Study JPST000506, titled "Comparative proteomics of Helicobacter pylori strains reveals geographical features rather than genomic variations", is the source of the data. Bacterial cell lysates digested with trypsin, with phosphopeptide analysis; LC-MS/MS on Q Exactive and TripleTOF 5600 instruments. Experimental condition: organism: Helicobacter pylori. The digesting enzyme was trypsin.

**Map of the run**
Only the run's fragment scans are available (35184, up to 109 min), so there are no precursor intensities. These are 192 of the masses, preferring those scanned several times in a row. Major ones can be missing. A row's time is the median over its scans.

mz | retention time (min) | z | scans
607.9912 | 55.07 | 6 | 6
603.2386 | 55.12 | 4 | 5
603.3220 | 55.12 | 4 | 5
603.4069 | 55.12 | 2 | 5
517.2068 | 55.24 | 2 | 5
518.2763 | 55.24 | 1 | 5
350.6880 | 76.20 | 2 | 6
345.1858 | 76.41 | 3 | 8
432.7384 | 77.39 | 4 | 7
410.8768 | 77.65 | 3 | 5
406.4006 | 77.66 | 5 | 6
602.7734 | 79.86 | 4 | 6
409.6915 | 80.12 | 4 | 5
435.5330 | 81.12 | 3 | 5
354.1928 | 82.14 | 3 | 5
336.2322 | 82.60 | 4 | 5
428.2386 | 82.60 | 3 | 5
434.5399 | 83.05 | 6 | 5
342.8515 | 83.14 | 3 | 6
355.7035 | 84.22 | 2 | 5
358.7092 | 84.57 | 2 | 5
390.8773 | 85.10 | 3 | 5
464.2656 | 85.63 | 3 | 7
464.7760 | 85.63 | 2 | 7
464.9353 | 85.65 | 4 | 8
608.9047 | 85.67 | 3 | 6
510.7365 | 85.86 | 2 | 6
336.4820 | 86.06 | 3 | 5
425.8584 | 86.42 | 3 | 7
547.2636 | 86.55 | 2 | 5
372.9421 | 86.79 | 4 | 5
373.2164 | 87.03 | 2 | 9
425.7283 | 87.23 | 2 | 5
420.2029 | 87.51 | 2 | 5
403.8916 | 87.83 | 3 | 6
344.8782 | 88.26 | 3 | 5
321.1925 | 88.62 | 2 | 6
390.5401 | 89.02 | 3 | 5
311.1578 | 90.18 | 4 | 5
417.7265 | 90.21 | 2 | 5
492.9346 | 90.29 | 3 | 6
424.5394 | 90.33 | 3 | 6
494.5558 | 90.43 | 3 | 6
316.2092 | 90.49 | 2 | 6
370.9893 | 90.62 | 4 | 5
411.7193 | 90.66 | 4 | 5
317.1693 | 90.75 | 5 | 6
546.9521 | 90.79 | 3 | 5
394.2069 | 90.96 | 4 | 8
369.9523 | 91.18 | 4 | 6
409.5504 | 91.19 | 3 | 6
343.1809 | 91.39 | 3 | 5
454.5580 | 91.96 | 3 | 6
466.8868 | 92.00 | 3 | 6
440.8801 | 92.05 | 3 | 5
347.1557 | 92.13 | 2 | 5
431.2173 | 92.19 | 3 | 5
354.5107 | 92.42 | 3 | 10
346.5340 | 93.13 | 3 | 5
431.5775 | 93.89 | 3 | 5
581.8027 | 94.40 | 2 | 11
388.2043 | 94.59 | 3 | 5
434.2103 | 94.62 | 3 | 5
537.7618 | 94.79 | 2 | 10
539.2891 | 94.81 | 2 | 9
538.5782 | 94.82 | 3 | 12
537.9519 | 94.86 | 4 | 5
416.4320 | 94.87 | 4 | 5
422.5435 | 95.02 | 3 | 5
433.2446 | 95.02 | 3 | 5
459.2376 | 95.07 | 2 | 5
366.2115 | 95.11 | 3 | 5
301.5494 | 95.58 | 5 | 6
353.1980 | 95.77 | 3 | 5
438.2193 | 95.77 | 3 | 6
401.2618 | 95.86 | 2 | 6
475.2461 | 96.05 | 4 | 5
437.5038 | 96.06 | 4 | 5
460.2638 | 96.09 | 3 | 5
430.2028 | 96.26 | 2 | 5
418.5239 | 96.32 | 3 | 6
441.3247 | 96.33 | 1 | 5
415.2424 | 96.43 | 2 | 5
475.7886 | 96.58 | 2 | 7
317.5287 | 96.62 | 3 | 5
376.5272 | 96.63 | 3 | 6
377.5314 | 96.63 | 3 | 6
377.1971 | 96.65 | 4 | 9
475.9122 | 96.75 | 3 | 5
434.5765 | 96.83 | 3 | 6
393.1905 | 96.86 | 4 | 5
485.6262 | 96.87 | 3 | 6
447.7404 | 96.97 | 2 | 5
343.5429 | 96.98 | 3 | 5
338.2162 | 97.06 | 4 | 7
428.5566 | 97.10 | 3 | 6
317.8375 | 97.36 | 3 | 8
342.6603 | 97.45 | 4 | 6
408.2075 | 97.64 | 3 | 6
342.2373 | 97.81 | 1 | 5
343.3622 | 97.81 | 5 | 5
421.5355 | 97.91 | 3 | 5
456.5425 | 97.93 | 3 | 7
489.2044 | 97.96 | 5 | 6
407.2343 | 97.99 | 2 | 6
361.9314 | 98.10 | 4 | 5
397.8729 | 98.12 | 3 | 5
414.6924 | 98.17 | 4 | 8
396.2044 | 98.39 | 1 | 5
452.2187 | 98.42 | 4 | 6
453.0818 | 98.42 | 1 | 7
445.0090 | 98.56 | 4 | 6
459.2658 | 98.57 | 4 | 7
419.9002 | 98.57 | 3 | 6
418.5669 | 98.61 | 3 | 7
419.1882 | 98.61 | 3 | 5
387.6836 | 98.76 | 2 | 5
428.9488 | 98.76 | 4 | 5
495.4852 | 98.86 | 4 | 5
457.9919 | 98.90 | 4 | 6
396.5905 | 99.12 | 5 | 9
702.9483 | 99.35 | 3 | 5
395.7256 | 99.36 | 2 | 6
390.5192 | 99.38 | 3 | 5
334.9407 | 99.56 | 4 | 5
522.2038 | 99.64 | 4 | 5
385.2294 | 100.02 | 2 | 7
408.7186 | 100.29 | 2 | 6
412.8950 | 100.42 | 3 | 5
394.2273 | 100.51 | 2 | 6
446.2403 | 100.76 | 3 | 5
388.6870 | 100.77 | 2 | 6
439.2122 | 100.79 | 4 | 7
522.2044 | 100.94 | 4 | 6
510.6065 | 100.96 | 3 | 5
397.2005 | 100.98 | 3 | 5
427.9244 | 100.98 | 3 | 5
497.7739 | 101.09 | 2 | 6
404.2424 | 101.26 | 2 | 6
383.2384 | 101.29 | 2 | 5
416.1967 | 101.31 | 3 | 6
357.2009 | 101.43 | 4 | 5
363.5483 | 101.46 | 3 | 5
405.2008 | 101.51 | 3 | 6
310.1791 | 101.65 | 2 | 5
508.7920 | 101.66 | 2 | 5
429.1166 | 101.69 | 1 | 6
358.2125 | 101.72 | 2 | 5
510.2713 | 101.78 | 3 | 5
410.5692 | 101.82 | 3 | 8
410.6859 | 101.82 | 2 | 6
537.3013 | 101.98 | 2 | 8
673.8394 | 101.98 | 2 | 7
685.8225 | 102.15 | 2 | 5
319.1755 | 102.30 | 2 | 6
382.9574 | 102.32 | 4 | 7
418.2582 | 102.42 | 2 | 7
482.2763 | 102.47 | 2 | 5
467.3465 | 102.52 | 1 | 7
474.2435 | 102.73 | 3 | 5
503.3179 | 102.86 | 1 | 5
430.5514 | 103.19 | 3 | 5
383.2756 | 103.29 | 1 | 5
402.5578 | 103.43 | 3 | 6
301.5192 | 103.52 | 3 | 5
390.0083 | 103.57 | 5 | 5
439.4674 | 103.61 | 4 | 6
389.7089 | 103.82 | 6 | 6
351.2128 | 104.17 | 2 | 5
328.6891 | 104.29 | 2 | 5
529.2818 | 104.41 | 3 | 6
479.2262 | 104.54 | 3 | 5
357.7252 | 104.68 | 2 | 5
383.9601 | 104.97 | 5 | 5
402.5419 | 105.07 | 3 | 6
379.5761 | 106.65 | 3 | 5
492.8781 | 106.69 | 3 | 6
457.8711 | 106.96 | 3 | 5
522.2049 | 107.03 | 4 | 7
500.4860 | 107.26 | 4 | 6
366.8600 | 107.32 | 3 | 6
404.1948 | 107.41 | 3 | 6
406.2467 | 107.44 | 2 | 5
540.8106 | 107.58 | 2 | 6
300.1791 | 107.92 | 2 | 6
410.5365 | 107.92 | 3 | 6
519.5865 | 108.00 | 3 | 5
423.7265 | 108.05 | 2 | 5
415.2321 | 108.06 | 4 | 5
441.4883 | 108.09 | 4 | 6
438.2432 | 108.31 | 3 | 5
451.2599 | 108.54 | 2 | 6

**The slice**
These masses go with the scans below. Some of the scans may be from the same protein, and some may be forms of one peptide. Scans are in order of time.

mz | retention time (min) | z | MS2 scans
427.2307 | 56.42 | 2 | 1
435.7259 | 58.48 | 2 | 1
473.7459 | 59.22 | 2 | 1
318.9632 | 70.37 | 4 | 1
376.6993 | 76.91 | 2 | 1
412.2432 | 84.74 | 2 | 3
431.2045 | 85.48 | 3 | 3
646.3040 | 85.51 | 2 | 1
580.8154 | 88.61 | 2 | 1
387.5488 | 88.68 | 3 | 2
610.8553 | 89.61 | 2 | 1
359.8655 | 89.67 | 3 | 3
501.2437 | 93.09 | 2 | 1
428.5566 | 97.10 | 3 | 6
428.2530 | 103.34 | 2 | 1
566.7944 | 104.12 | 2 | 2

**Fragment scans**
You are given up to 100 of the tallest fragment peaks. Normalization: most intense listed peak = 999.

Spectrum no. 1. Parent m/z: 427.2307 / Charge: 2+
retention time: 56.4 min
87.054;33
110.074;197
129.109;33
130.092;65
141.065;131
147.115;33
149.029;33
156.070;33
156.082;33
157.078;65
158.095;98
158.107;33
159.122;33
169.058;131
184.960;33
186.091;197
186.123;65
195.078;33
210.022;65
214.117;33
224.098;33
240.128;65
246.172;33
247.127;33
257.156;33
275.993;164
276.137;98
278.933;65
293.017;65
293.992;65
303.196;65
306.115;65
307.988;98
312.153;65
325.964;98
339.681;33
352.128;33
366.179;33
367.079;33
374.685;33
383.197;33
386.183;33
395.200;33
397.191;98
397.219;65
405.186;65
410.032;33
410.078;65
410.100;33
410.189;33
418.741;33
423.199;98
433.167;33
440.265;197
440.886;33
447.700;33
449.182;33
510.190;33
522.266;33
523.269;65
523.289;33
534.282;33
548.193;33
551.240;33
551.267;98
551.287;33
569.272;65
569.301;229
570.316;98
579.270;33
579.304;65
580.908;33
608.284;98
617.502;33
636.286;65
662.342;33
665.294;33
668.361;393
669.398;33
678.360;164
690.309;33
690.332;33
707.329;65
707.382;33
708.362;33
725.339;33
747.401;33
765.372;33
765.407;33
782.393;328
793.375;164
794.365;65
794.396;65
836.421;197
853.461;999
Possible identities:
1. ANVEHGVK - 99%
Peaks accounted for: parent 853.461, y_6 668.361, y_7 782.393, y_5 569.301, H immonium 110.074, b_2 186.091, y_4 440.265, b_2-NH3 169.058, a_2 158.095, b_5²⁺ 276.137, VEHG internal 423.199, b_5 551.267, b_6 608.284, y_3 303.196, a_5 523.269, b_7 707.329, N immonium 87.054, y_1 147.115, y_2 246.172, a_3 257.156, VEH internal 366.179, y_7-NH3²⁺ 383.197, y_5-H2O 551.287, b_7-NH3 690.309, y_7-NH3 765.372

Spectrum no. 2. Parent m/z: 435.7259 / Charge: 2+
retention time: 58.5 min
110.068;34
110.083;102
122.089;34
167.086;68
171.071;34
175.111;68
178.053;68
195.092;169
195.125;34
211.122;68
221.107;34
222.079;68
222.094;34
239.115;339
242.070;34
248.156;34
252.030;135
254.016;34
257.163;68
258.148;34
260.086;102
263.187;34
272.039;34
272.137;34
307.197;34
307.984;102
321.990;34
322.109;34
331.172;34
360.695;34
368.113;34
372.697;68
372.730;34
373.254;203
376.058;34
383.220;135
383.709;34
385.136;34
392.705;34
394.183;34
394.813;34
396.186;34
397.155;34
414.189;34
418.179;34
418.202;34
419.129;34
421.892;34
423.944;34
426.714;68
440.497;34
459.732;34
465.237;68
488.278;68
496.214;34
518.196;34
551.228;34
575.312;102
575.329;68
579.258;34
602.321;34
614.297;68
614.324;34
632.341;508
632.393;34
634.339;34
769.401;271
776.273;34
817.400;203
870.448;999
Possible identities:
1. THGSDVVR - 99%
Peaks accounted for: parent 870.448, y_6 632.341, b_2 239.115, y_7 769.401, y_3 373.254, GSD internal 260.086, y_5 575.312, a_2 211.122, y_2-NH3 257.163, parent-H2O²⁺ 426.714, y_4 488.278, b_2-H2O 221.107, b_6-H2O 579.258, y_6-H2O 614.324

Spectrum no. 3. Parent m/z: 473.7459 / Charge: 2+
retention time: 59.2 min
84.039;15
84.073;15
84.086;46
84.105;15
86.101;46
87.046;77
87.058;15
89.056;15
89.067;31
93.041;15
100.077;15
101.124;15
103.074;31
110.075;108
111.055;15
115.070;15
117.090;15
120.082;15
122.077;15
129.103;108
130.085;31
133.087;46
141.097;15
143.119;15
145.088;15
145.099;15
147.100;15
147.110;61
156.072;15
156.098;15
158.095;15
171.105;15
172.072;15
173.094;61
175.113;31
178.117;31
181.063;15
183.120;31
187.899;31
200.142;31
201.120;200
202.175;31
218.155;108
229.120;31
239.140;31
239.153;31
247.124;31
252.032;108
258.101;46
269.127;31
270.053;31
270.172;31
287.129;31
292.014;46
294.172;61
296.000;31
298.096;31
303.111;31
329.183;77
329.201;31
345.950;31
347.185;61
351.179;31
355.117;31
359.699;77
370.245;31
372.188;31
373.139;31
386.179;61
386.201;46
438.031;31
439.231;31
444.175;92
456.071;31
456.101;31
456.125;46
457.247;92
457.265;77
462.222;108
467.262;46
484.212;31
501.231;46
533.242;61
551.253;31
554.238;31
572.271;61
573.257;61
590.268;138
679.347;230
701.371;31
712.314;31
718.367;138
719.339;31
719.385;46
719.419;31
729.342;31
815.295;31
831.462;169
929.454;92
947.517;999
Possible identities:
1. DIKQDEAK - 99%
Peaks accounted for: a_2 201.120, y_7 831.462, y_5 590.268, y_6 718.367, y_1-H2O 129.103, y_2 218.155, y_4 462.222, QDEA internal 444.175, y_3-H2O 329.183, y_6²⁺ 359.699, y_1 147.110, y_3 347.185, y_5-H2O 572.271, y_5-NH3 573.257, b_4-H2O 467.262, KQDE internal 501.231, y_1-NH3 130.085, y_2-H2O 200.142, b_2 229.120, y_5-NH3²⁺ 287.129, y_6-NH3²⁺ 351.179, IKQ internal 370.245, KQD internal 372.188, QDE internal 373.139, y_6-NH3 701.371, b_6-NH3 712.314, b_6 729.342

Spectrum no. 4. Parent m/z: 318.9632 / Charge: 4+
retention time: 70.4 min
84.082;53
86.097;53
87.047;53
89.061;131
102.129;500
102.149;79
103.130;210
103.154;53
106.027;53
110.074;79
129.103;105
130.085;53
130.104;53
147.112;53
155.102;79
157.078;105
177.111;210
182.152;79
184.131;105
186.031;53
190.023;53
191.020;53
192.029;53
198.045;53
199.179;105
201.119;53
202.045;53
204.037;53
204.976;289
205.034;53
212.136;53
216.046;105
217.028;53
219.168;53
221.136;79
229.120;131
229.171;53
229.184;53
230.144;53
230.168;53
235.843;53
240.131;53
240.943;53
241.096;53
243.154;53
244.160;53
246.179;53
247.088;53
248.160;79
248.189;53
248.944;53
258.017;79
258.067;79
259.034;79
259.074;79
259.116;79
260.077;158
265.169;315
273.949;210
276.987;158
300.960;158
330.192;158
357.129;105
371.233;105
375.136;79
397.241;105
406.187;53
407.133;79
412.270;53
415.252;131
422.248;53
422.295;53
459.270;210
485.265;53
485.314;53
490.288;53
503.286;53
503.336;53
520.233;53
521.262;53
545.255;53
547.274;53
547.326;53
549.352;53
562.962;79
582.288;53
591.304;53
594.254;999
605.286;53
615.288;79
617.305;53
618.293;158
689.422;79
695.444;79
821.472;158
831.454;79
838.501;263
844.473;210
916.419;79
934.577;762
Possible identities: none found

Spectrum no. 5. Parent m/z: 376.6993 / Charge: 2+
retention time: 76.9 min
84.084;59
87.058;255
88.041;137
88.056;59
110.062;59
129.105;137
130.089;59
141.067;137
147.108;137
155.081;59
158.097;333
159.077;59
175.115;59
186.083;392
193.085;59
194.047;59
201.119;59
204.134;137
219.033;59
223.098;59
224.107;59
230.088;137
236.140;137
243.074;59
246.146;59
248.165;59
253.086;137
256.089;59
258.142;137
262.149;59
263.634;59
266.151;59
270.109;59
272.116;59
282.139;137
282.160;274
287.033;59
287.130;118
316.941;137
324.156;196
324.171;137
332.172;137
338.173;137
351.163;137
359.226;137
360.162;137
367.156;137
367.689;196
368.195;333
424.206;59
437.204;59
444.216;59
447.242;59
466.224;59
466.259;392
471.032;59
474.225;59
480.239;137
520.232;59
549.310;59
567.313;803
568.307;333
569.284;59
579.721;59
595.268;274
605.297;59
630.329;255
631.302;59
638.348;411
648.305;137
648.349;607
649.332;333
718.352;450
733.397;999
Possible identities:
1. NATVGYK - 98%
Peaks accounted for: y_5 567.313, y_6 638.348, b_2 186.083, y_4 466.259, a_2 158.097, parent-NH3²⁺ 368.195, y_5 13C 568.307, a_1 87.058, parent-H2O²⁺ 367.689, y_1 147.108, TVG internal 258.142, b_3 287.130, y_1-NH3 130.089, b_3-NH3 270.109, y_5-H2O 549.310

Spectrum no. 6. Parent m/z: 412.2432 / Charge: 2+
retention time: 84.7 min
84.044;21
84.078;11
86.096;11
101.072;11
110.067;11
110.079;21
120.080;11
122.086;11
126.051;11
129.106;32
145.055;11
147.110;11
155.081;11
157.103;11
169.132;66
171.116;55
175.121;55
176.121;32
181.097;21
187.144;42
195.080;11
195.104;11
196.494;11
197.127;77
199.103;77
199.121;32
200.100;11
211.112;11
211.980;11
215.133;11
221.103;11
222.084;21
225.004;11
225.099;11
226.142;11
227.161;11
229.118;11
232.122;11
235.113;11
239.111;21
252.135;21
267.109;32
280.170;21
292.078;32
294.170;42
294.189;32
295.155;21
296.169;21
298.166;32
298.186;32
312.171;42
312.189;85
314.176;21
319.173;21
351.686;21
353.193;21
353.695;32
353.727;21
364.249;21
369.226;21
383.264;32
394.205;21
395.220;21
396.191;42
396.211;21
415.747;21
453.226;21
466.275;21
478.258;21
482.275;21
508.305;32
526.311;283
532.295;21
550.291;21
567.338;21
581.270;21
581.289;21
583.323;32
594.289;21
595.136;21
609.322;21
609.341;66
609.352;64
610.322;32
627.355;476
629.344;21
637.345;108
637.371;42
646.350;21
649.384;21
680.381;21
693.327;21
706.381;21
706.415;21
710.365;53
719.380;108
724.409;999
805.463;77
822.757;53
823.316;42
Possible identities:
1. VPTITHR - 95%
Peaks accounted for: y_6 724.409, y_5 627.355, y_4 526.311, PTI internal 312.189, b_2 197.127, PT internal 199.103, a_2 169.132, y_5-H2O 609.352, PT-CO internal 171.116, y_1 175.121, y_2-H2O 294.170, y_2 312.171, y_3-NH3 396.191, b_3 298.186, y_6-H2O²⁺ 353.695, y_4-H2O 508.305, y_5-NH3 610.322, PT-H2O internal 181.097, TH internal 239.111, b_3-H2O 280.170, y_2-NH3 295.155, y_5²⁺ 314.176, y_3-H2O 395.220, PTITH internal 550.291, b_6 649.384, y_6-H2O 706.415, L/I immonium 86.096, TH-H2O internal 221.103

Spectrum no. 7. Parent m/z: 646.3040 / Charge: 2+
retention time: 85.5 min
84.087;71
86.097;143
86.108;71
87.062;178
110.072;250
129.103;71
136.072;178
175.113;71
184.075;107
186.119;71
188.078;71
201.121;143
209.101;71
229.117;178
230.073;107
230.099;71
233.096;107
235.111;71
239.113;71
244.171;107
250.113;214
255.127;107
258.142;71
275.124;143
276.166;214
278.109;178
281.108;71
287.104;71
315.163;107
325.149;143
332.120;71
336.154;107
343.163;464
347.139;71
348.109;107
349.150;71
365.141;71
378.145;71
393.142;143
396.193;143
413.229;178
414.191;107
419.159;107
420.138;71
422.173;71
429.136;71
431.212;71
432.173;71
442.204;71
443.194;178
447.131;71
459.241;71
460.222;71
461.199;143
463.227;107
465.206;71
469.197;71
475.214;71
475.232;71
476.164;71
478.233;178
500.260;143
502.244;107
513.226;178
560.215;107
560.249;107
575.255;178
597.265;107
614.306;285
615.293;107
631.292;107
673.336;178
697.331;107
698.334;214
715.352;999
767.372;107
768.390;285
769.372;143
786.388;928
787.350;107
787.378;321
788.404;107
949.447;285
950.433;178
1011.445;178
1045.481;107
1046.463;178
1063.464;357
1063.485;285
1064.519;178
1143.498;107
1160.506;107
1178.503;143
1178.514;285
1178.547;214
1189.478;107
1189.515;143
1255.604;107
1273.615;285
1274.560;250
Possible identities:
1. LDNYATNSHTR - 99%
Peaks accounted for: y_6 715.352, y_7 786.388, b_3 343.163, y_5 614.306, y_7-H2O 768.390, y_8 949.447, y_9 1063.485, y_10 1178.514, H immonium 110.072, y_2 276.166, y_6-NH3 698.334, b_2 229.117, y_3 413.229, y_9-NH3 1046.463, L/I immonium 86.097, a_2 201.121, b_3-H2O 325.149, DNY internal 393.142, y_3-NH3 396.193, y_4 500.260, y_7-NH3 769.372, a_3 315.163, YAT internal 336.154, b_5-NH3 560.249, y_5-NH3 597.265, y_6-H2O 697.331, y_9-H2O 1045.481, y_10-H2O 1160.506, y_1 175.113, YA internal 235.111, HT internal 239.113, NYA internal 349.150, y_8²⁺ 475.232

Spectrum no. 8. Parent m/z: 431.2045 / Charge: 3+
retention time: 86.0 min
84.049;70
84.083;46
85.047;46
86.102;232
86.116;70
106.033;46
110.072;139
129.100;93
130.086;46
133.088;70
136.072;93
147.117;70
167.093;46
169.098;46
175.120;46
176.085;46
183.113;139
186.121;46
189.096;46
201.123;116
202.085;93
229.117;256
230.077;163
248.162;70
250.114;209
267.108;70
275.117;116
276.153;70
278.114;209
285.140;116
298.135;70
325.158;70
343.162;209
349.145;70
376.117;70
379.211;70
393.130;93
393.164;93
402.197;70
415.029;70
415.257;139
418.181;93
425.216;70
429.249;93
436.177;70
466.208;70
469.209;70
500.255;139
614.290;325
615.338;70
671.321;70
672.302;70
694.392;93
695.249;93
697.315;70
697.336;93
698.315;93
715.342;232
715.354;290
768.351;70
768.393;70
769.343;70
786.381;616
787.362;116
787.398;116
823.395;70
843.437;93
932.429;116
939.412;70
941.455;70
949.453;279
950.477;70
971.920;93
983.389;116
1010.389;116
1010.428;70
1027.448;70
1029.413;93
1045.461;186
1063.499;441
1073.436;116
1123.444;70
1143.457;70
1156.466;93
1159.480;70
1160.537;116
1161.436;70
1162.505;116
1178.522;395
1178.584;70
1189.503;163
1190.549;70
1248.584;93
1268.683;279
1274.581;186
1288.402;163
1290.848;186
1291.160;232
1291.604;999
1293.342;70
The same neutral mass as scan 7, in a different charge state. Shared peaks include that scan's b_2, b_3, y_4, y_6, y_7, y_8, y_9 and y_10.
Possible identities:
1. LDNYATNSHTR - 99%
Peaks accounted for: parent 1291.604, y_7 786.381, y_9 1063.499, y_10 1178.522, y_5 614.290, y_6 715.354, y_8 949.453, b_2 229.117, b_3 343.162, y_9-H2O 1045.461, H immonium 110.072, y_4 500.255, a_2 201.123, y_7 13C 787.398, y_8-NH3 932.429, y_10-H2O 1160.537, y_6-H2O 697.336, y_6-NH3 698.315, b_3-H2O 325.158, parent-H2O³⁺ 425.216, y_7-H2O 768.393, y_7-NH3 769.343, y_1 175.120

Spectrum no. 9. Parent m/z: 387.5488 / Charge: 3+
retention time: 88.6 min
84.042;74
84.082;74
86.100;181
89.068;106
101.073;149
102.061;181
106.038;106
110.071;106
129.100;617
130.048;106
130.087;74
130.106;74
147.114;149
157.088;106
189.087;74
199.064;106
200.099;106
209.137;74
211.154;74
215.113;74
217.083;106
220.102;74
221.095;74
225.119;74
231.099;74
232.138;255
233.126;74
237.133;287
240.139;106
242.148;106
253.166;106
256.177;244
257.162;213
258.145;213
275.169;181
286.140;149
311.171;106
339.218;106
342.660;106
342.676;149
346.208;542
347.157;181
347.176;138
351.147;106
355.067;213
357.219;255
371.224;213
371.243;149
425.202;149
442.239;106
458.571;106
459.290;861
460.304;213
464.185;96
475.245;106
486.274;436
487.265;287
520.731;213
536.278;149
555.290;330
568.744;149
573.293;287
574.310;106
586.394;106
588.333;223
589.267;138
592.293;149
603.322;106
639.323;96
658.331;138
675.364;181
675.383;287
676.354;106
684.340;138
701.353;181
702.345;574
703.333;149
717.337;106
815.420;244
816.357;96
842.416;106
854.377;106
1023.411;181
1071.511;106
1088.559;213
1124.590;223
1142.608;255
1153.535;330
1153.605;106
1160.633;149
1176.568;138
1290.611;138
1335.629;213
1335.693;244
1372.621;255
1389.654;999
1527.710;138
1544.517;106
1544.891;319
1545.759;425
Possible identities:
1. RVTESELAQK - 99%
Peaks accounted for: y_4 459.290, y_1-H2O 129.100, b_6 702.345, y_3 346.208, b_4 486.274, b_5-H2O 555.290, b_5 573.293, b_3 357.219, b_2 256.177, b_7 815.420, y_5 588.333, y_2-H2O 257.162, y_2-NH3 258.145, y_2 275.169, y_6 675.364, Q immonium 101.073, y_1 147.114, b_6-H2O²⁺ 342.676, parent 1160.633, y_6-NH3 658.331, b_6-H2O 684.340, b_3-H2O 339.218, E-H2O immonium 84.042, K-NH3 immonium 84.082, y_1-NH3 130.087, y_1-H2O 13C 130.106

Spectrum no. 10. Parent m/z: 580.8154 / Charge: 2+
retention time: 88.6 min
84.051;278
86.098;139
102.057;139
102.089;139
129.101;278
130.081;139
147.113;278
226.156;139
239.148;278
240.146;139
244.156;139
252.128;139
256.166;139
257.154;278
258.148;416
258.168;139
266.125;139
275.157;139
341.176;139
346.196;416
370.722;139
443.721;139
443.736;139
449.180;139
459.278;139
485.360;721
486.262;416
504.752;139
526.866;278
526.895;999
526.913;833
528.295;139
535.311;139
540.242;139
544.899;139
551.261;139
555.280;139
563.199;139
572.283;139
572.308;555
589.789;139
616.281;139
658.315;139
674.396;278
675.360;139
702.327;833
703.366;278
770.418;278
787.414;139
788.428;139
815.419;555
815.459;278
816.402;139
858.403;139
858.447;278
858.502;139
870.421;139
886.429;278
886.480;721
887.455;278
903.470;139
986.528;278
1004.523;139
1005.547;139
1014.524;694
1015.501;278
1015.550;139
The same neutral mass as scan 9, in a different charge state and at about the same time. Shared peaks include that scan's b_4, b_7, y_1, y_4 and y_6.
Possible identities:
1. RVTESELAQK - 99%
Peaks accounted for: b_6 702.327, b_8 886.480, b_9 1014.524, parent-NH3²⁺ 572.308, b_7 815.419, y_2-NH3 258.148, y_3 346.196, b_4 486.262, y_1-H2O 129.101, y_1 147.113, b_2-NH3 239.148, y_2-H2O 257.154, y_8-H2O 887.455, y_9-H2O 986.528, L/I immonium 86.098, E immonium 102.057, y_1-NH3 130.081, b_2 256.166, b_8²⁺ 443.736, y_4 459.278, b_5-H2O 555.280, y_6-NH3 658.315, y_6 675.360, y_7-NH3 787.414, y_7-NH3 13C 788.428, y_9 1004.523

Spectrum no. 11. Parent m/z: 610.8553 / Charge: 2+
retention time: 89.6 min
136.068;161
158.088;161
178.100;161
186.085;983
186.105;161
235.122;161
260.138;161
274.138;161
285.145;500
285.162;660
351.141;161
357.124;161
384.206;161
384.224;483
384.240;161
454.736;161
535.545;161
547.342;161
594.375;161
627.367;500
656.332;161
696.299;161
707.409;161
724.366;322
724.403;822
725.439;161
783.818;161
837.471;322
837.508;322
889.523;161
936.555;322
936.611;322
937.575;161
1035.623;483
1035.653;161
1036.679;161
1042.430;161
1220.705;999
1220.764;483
Possible identities:
1. [Carbamidomethyl]-GAVVLPHGTGKK - 65%
Peaks accounted for: parent 1220.705, b_2 186.085, y_7 724.403, b_3 285.162, y_6 627.367, b_4 384.224, y_10 1035.623, y_8 837.508, y_9 936.555, a_2 158.088, PH internal 235.122, b_6 594.375, y_7-NH3 707.409, b_9 889.523, y_9 13C 937.575

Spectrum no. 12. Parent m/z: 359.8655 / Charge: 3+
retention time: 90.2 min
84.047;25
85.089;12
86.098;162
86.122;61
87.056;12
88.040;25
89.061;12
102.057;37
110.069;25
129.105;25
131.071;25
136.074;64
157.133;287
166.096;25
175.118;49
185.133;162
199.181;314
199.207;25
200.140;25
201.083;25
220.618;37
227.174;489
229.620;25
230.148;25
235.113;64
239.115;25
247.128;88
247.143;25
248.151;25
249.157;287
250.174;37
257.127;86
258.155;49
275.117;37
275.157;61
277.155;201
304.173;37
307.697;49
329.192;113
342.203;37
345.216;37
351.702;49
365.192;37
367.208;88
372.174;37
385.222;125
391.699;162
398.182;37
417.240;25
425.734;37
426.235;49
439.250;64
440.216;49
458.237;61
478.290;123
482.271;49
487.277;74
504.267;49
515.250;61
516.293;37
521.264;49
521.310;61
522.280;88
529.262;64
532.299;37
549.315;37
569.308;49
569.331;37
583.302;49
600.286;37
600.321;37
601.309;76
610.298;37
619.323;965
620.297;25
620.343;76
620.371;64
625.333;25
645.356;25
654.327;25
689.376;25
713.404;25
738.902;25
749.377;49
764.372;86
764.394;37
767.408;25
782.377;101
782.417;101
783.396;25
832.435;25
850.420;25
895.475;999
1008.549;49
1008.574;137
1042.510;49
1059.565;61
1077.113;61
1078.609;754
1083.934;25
Possible identities: not identified

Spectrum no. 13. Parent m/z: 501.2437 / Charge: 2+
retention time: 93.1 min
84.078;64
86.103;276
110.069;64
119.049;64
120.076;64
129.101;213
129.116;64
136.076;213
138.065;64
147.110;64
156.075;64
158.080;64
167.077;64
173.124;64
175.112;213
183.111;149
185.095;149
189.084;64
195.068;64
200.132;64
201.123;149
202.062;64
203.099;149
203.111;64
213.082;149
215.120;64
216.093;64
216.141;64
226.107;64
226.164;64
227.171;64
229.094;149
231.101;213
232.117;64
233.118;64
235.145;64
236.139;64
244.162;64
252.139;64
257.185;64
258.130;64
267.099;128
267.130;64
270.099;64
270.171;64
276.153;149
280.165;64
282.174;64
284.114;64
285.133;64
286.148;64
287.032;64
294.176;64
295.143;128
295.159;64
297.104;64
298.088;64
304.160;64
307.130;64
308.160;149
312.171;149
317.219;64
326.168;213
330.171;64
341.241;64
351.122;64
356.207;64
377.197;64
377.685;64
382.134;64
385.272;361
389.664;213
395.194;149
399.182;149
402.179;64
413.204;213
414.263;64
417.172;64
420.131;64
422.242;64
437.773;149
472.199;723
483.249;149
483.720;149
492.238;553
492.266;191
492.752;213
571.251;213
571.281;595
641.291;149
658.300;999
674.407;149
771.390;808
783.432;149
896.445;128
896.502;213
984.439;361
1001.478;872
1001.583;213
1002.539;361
Possible identities:
1. ETLSVC[Carbamidomethyl]HR - 99%
Peaks accounted for: y_5 658.300, parent 1001.478, y_6 771.390, y_3 472.199, y_4 571.281, parent-H2O²⁺ 492.238, y_1 175.112, b_2 231.101, b_3-H2O 326.168, b_4-H2O 413.204, a_2 203.099, b_2-H2O 213.082, y_2 312.171, y_5-NH3 641.291, y_2-NH3 295.143, H immonium 110.069, R immonium 129.116, y_4²⁺ 286.148, y_6-H2O²⁺ 377.197, y_6-NH3²⁺ 377.685

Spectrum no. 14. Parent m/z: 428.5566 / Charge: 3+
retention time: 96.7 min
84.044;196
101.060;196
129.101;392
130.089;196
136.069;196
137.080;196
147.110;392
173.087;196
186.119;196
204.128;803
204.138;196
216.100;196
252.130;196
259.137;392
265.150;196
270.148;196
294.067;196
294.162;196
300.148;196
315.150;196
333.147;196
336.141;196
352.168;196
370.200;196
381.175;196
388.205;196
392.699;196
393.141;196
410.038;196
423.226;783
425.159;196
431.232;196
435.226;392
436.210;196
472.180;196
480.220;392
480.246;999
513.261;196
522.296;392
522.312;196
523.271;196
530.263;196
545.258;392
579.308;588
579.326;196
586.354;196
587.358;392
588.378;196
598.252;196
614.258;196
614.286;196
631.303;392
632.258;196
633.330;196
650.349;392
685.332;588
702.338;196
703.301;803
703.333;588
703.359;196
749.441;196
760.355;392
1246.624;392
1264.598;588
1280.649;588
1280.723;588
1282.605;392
Possible identities: not identified

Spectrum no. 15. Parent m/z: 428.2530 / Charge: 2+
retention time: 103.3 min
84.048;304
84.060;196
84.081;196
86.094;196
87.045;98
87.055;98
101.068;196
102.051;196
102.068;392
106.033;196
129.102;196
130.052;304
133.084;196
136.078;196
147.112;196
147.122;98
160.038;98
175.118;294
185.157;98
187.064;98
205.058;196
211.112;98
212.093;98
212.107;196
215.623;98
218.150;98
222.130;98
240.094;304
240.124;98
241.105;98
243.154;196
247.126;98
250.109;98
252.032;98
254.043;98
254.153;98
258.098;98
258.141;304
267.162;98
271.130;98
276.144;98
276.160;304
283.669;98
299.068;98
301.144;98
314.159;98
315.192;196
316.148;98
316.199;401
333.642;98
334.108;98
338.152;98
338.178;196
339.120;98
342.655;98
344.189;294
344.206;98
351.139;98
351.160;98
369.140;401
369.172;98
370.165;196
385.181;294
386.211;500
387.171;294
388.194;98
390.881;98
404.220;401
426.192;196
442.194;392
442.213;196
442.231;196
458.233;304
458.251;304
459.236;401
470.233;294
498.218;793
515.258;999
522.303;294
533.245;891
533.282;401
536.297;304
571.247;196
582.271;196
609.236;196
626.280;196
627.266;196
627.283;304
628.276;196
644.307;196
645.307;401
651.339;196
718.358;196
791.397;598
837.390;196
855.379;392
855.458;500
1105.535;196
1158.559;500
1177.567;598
Possible identities: unidentified

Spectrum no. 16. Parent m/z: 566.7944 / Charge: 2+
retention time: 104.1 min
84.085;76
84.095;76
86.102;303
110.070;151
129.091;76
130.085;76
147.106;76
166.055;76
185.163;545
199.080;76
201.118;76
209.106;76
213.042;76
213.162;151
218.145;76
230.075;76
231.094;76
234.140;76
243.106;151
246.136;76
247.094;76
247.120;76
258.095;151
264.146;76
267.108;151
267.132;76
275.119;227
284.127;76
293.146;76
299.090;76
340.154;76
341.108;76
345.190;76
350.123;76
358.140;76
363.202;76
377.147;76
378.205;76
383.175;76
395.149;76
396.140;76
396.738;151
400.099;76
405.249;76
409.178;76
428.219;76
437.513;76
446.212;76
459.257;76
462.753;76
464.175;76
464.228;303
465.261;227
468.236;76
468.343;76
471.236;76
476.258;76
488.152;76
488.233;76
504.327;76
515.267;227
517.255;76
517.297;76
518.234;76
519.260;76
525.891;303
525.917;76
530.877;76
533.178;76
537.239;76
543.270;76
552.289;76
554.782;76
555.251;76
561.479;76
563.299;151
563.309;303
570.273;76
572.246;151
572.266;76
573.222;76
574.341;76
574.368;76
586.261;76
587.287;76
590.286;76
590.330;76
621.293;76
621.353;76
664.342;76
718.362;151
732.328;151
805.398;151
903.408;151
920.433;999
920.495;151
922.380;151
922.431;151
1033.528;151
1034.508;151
Possible identities:
1. VLDNQVTESK - 99%
Peaks accounted for: y_8 920.433, a_2 185.163, y_4 464.228, b_2 213.162, y_5 563.299, y_7 805.398, y_8-NH3 903.408, y_9 1033.528, y_1-NH3 130.085, y_2 234.140, y_3-H2O 345.190, y_3 363.202, y_4-H2O 446.212, y_9²⁺ 517.255, b_5-H2O 552.289, b_5 570.273

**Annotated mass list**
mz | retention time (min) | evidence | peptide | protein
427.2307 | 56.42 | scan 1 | ANVEHGVK | cagA
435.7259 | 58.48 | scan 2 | THGSDVVR | ileS
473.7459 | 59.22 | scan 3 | DIKQDEAK | rplA
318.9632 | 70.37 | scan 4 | unlabelled | -
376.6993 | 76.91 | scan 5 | NATVGYK | cagA
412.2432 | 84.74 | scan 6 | VPTITHR | Outer membrane protein (A0AAE7TRU8)
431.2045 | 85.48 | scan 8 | LDNYATNSHTR | cagA
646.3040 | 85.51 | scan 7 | LDNYATNSHTR | cagA
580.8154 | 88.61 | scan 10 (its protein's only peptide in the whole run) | RVTESELAQK | cdh (rests on one peptide)
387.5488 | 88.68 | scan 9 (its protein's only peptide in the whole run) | RVTESELAQK | cdh (rests on one peptide)
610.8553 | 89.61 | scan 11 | [Carbamidomethyl]-GAVVLPHGTGKK (uncertain) | rplA, if the peptide is right
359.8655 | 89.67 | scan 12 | unlabelled | -
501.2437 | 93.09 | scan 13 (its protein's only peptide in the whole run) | ETLSVC[Carbamidomethyl]HR | ABC transporter (A0A1A9HF88) (rests on one peptide)
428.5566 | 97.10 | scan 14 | unlabelled | -
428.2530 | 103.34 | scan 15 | unlabelled | -
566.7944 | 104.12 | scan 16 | VLDNQVTESK | Aminodeoxyfutalosine synthase (A0AAD1G3H0)

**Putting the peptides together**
- Scans 1, 5, 7 and 8: 3 peptides of Cag pathogenicity island protein (cagA, Q9RF16). These scans cover residues 333-339, 1047-1057 and 1155-1162 of its 1173 residues.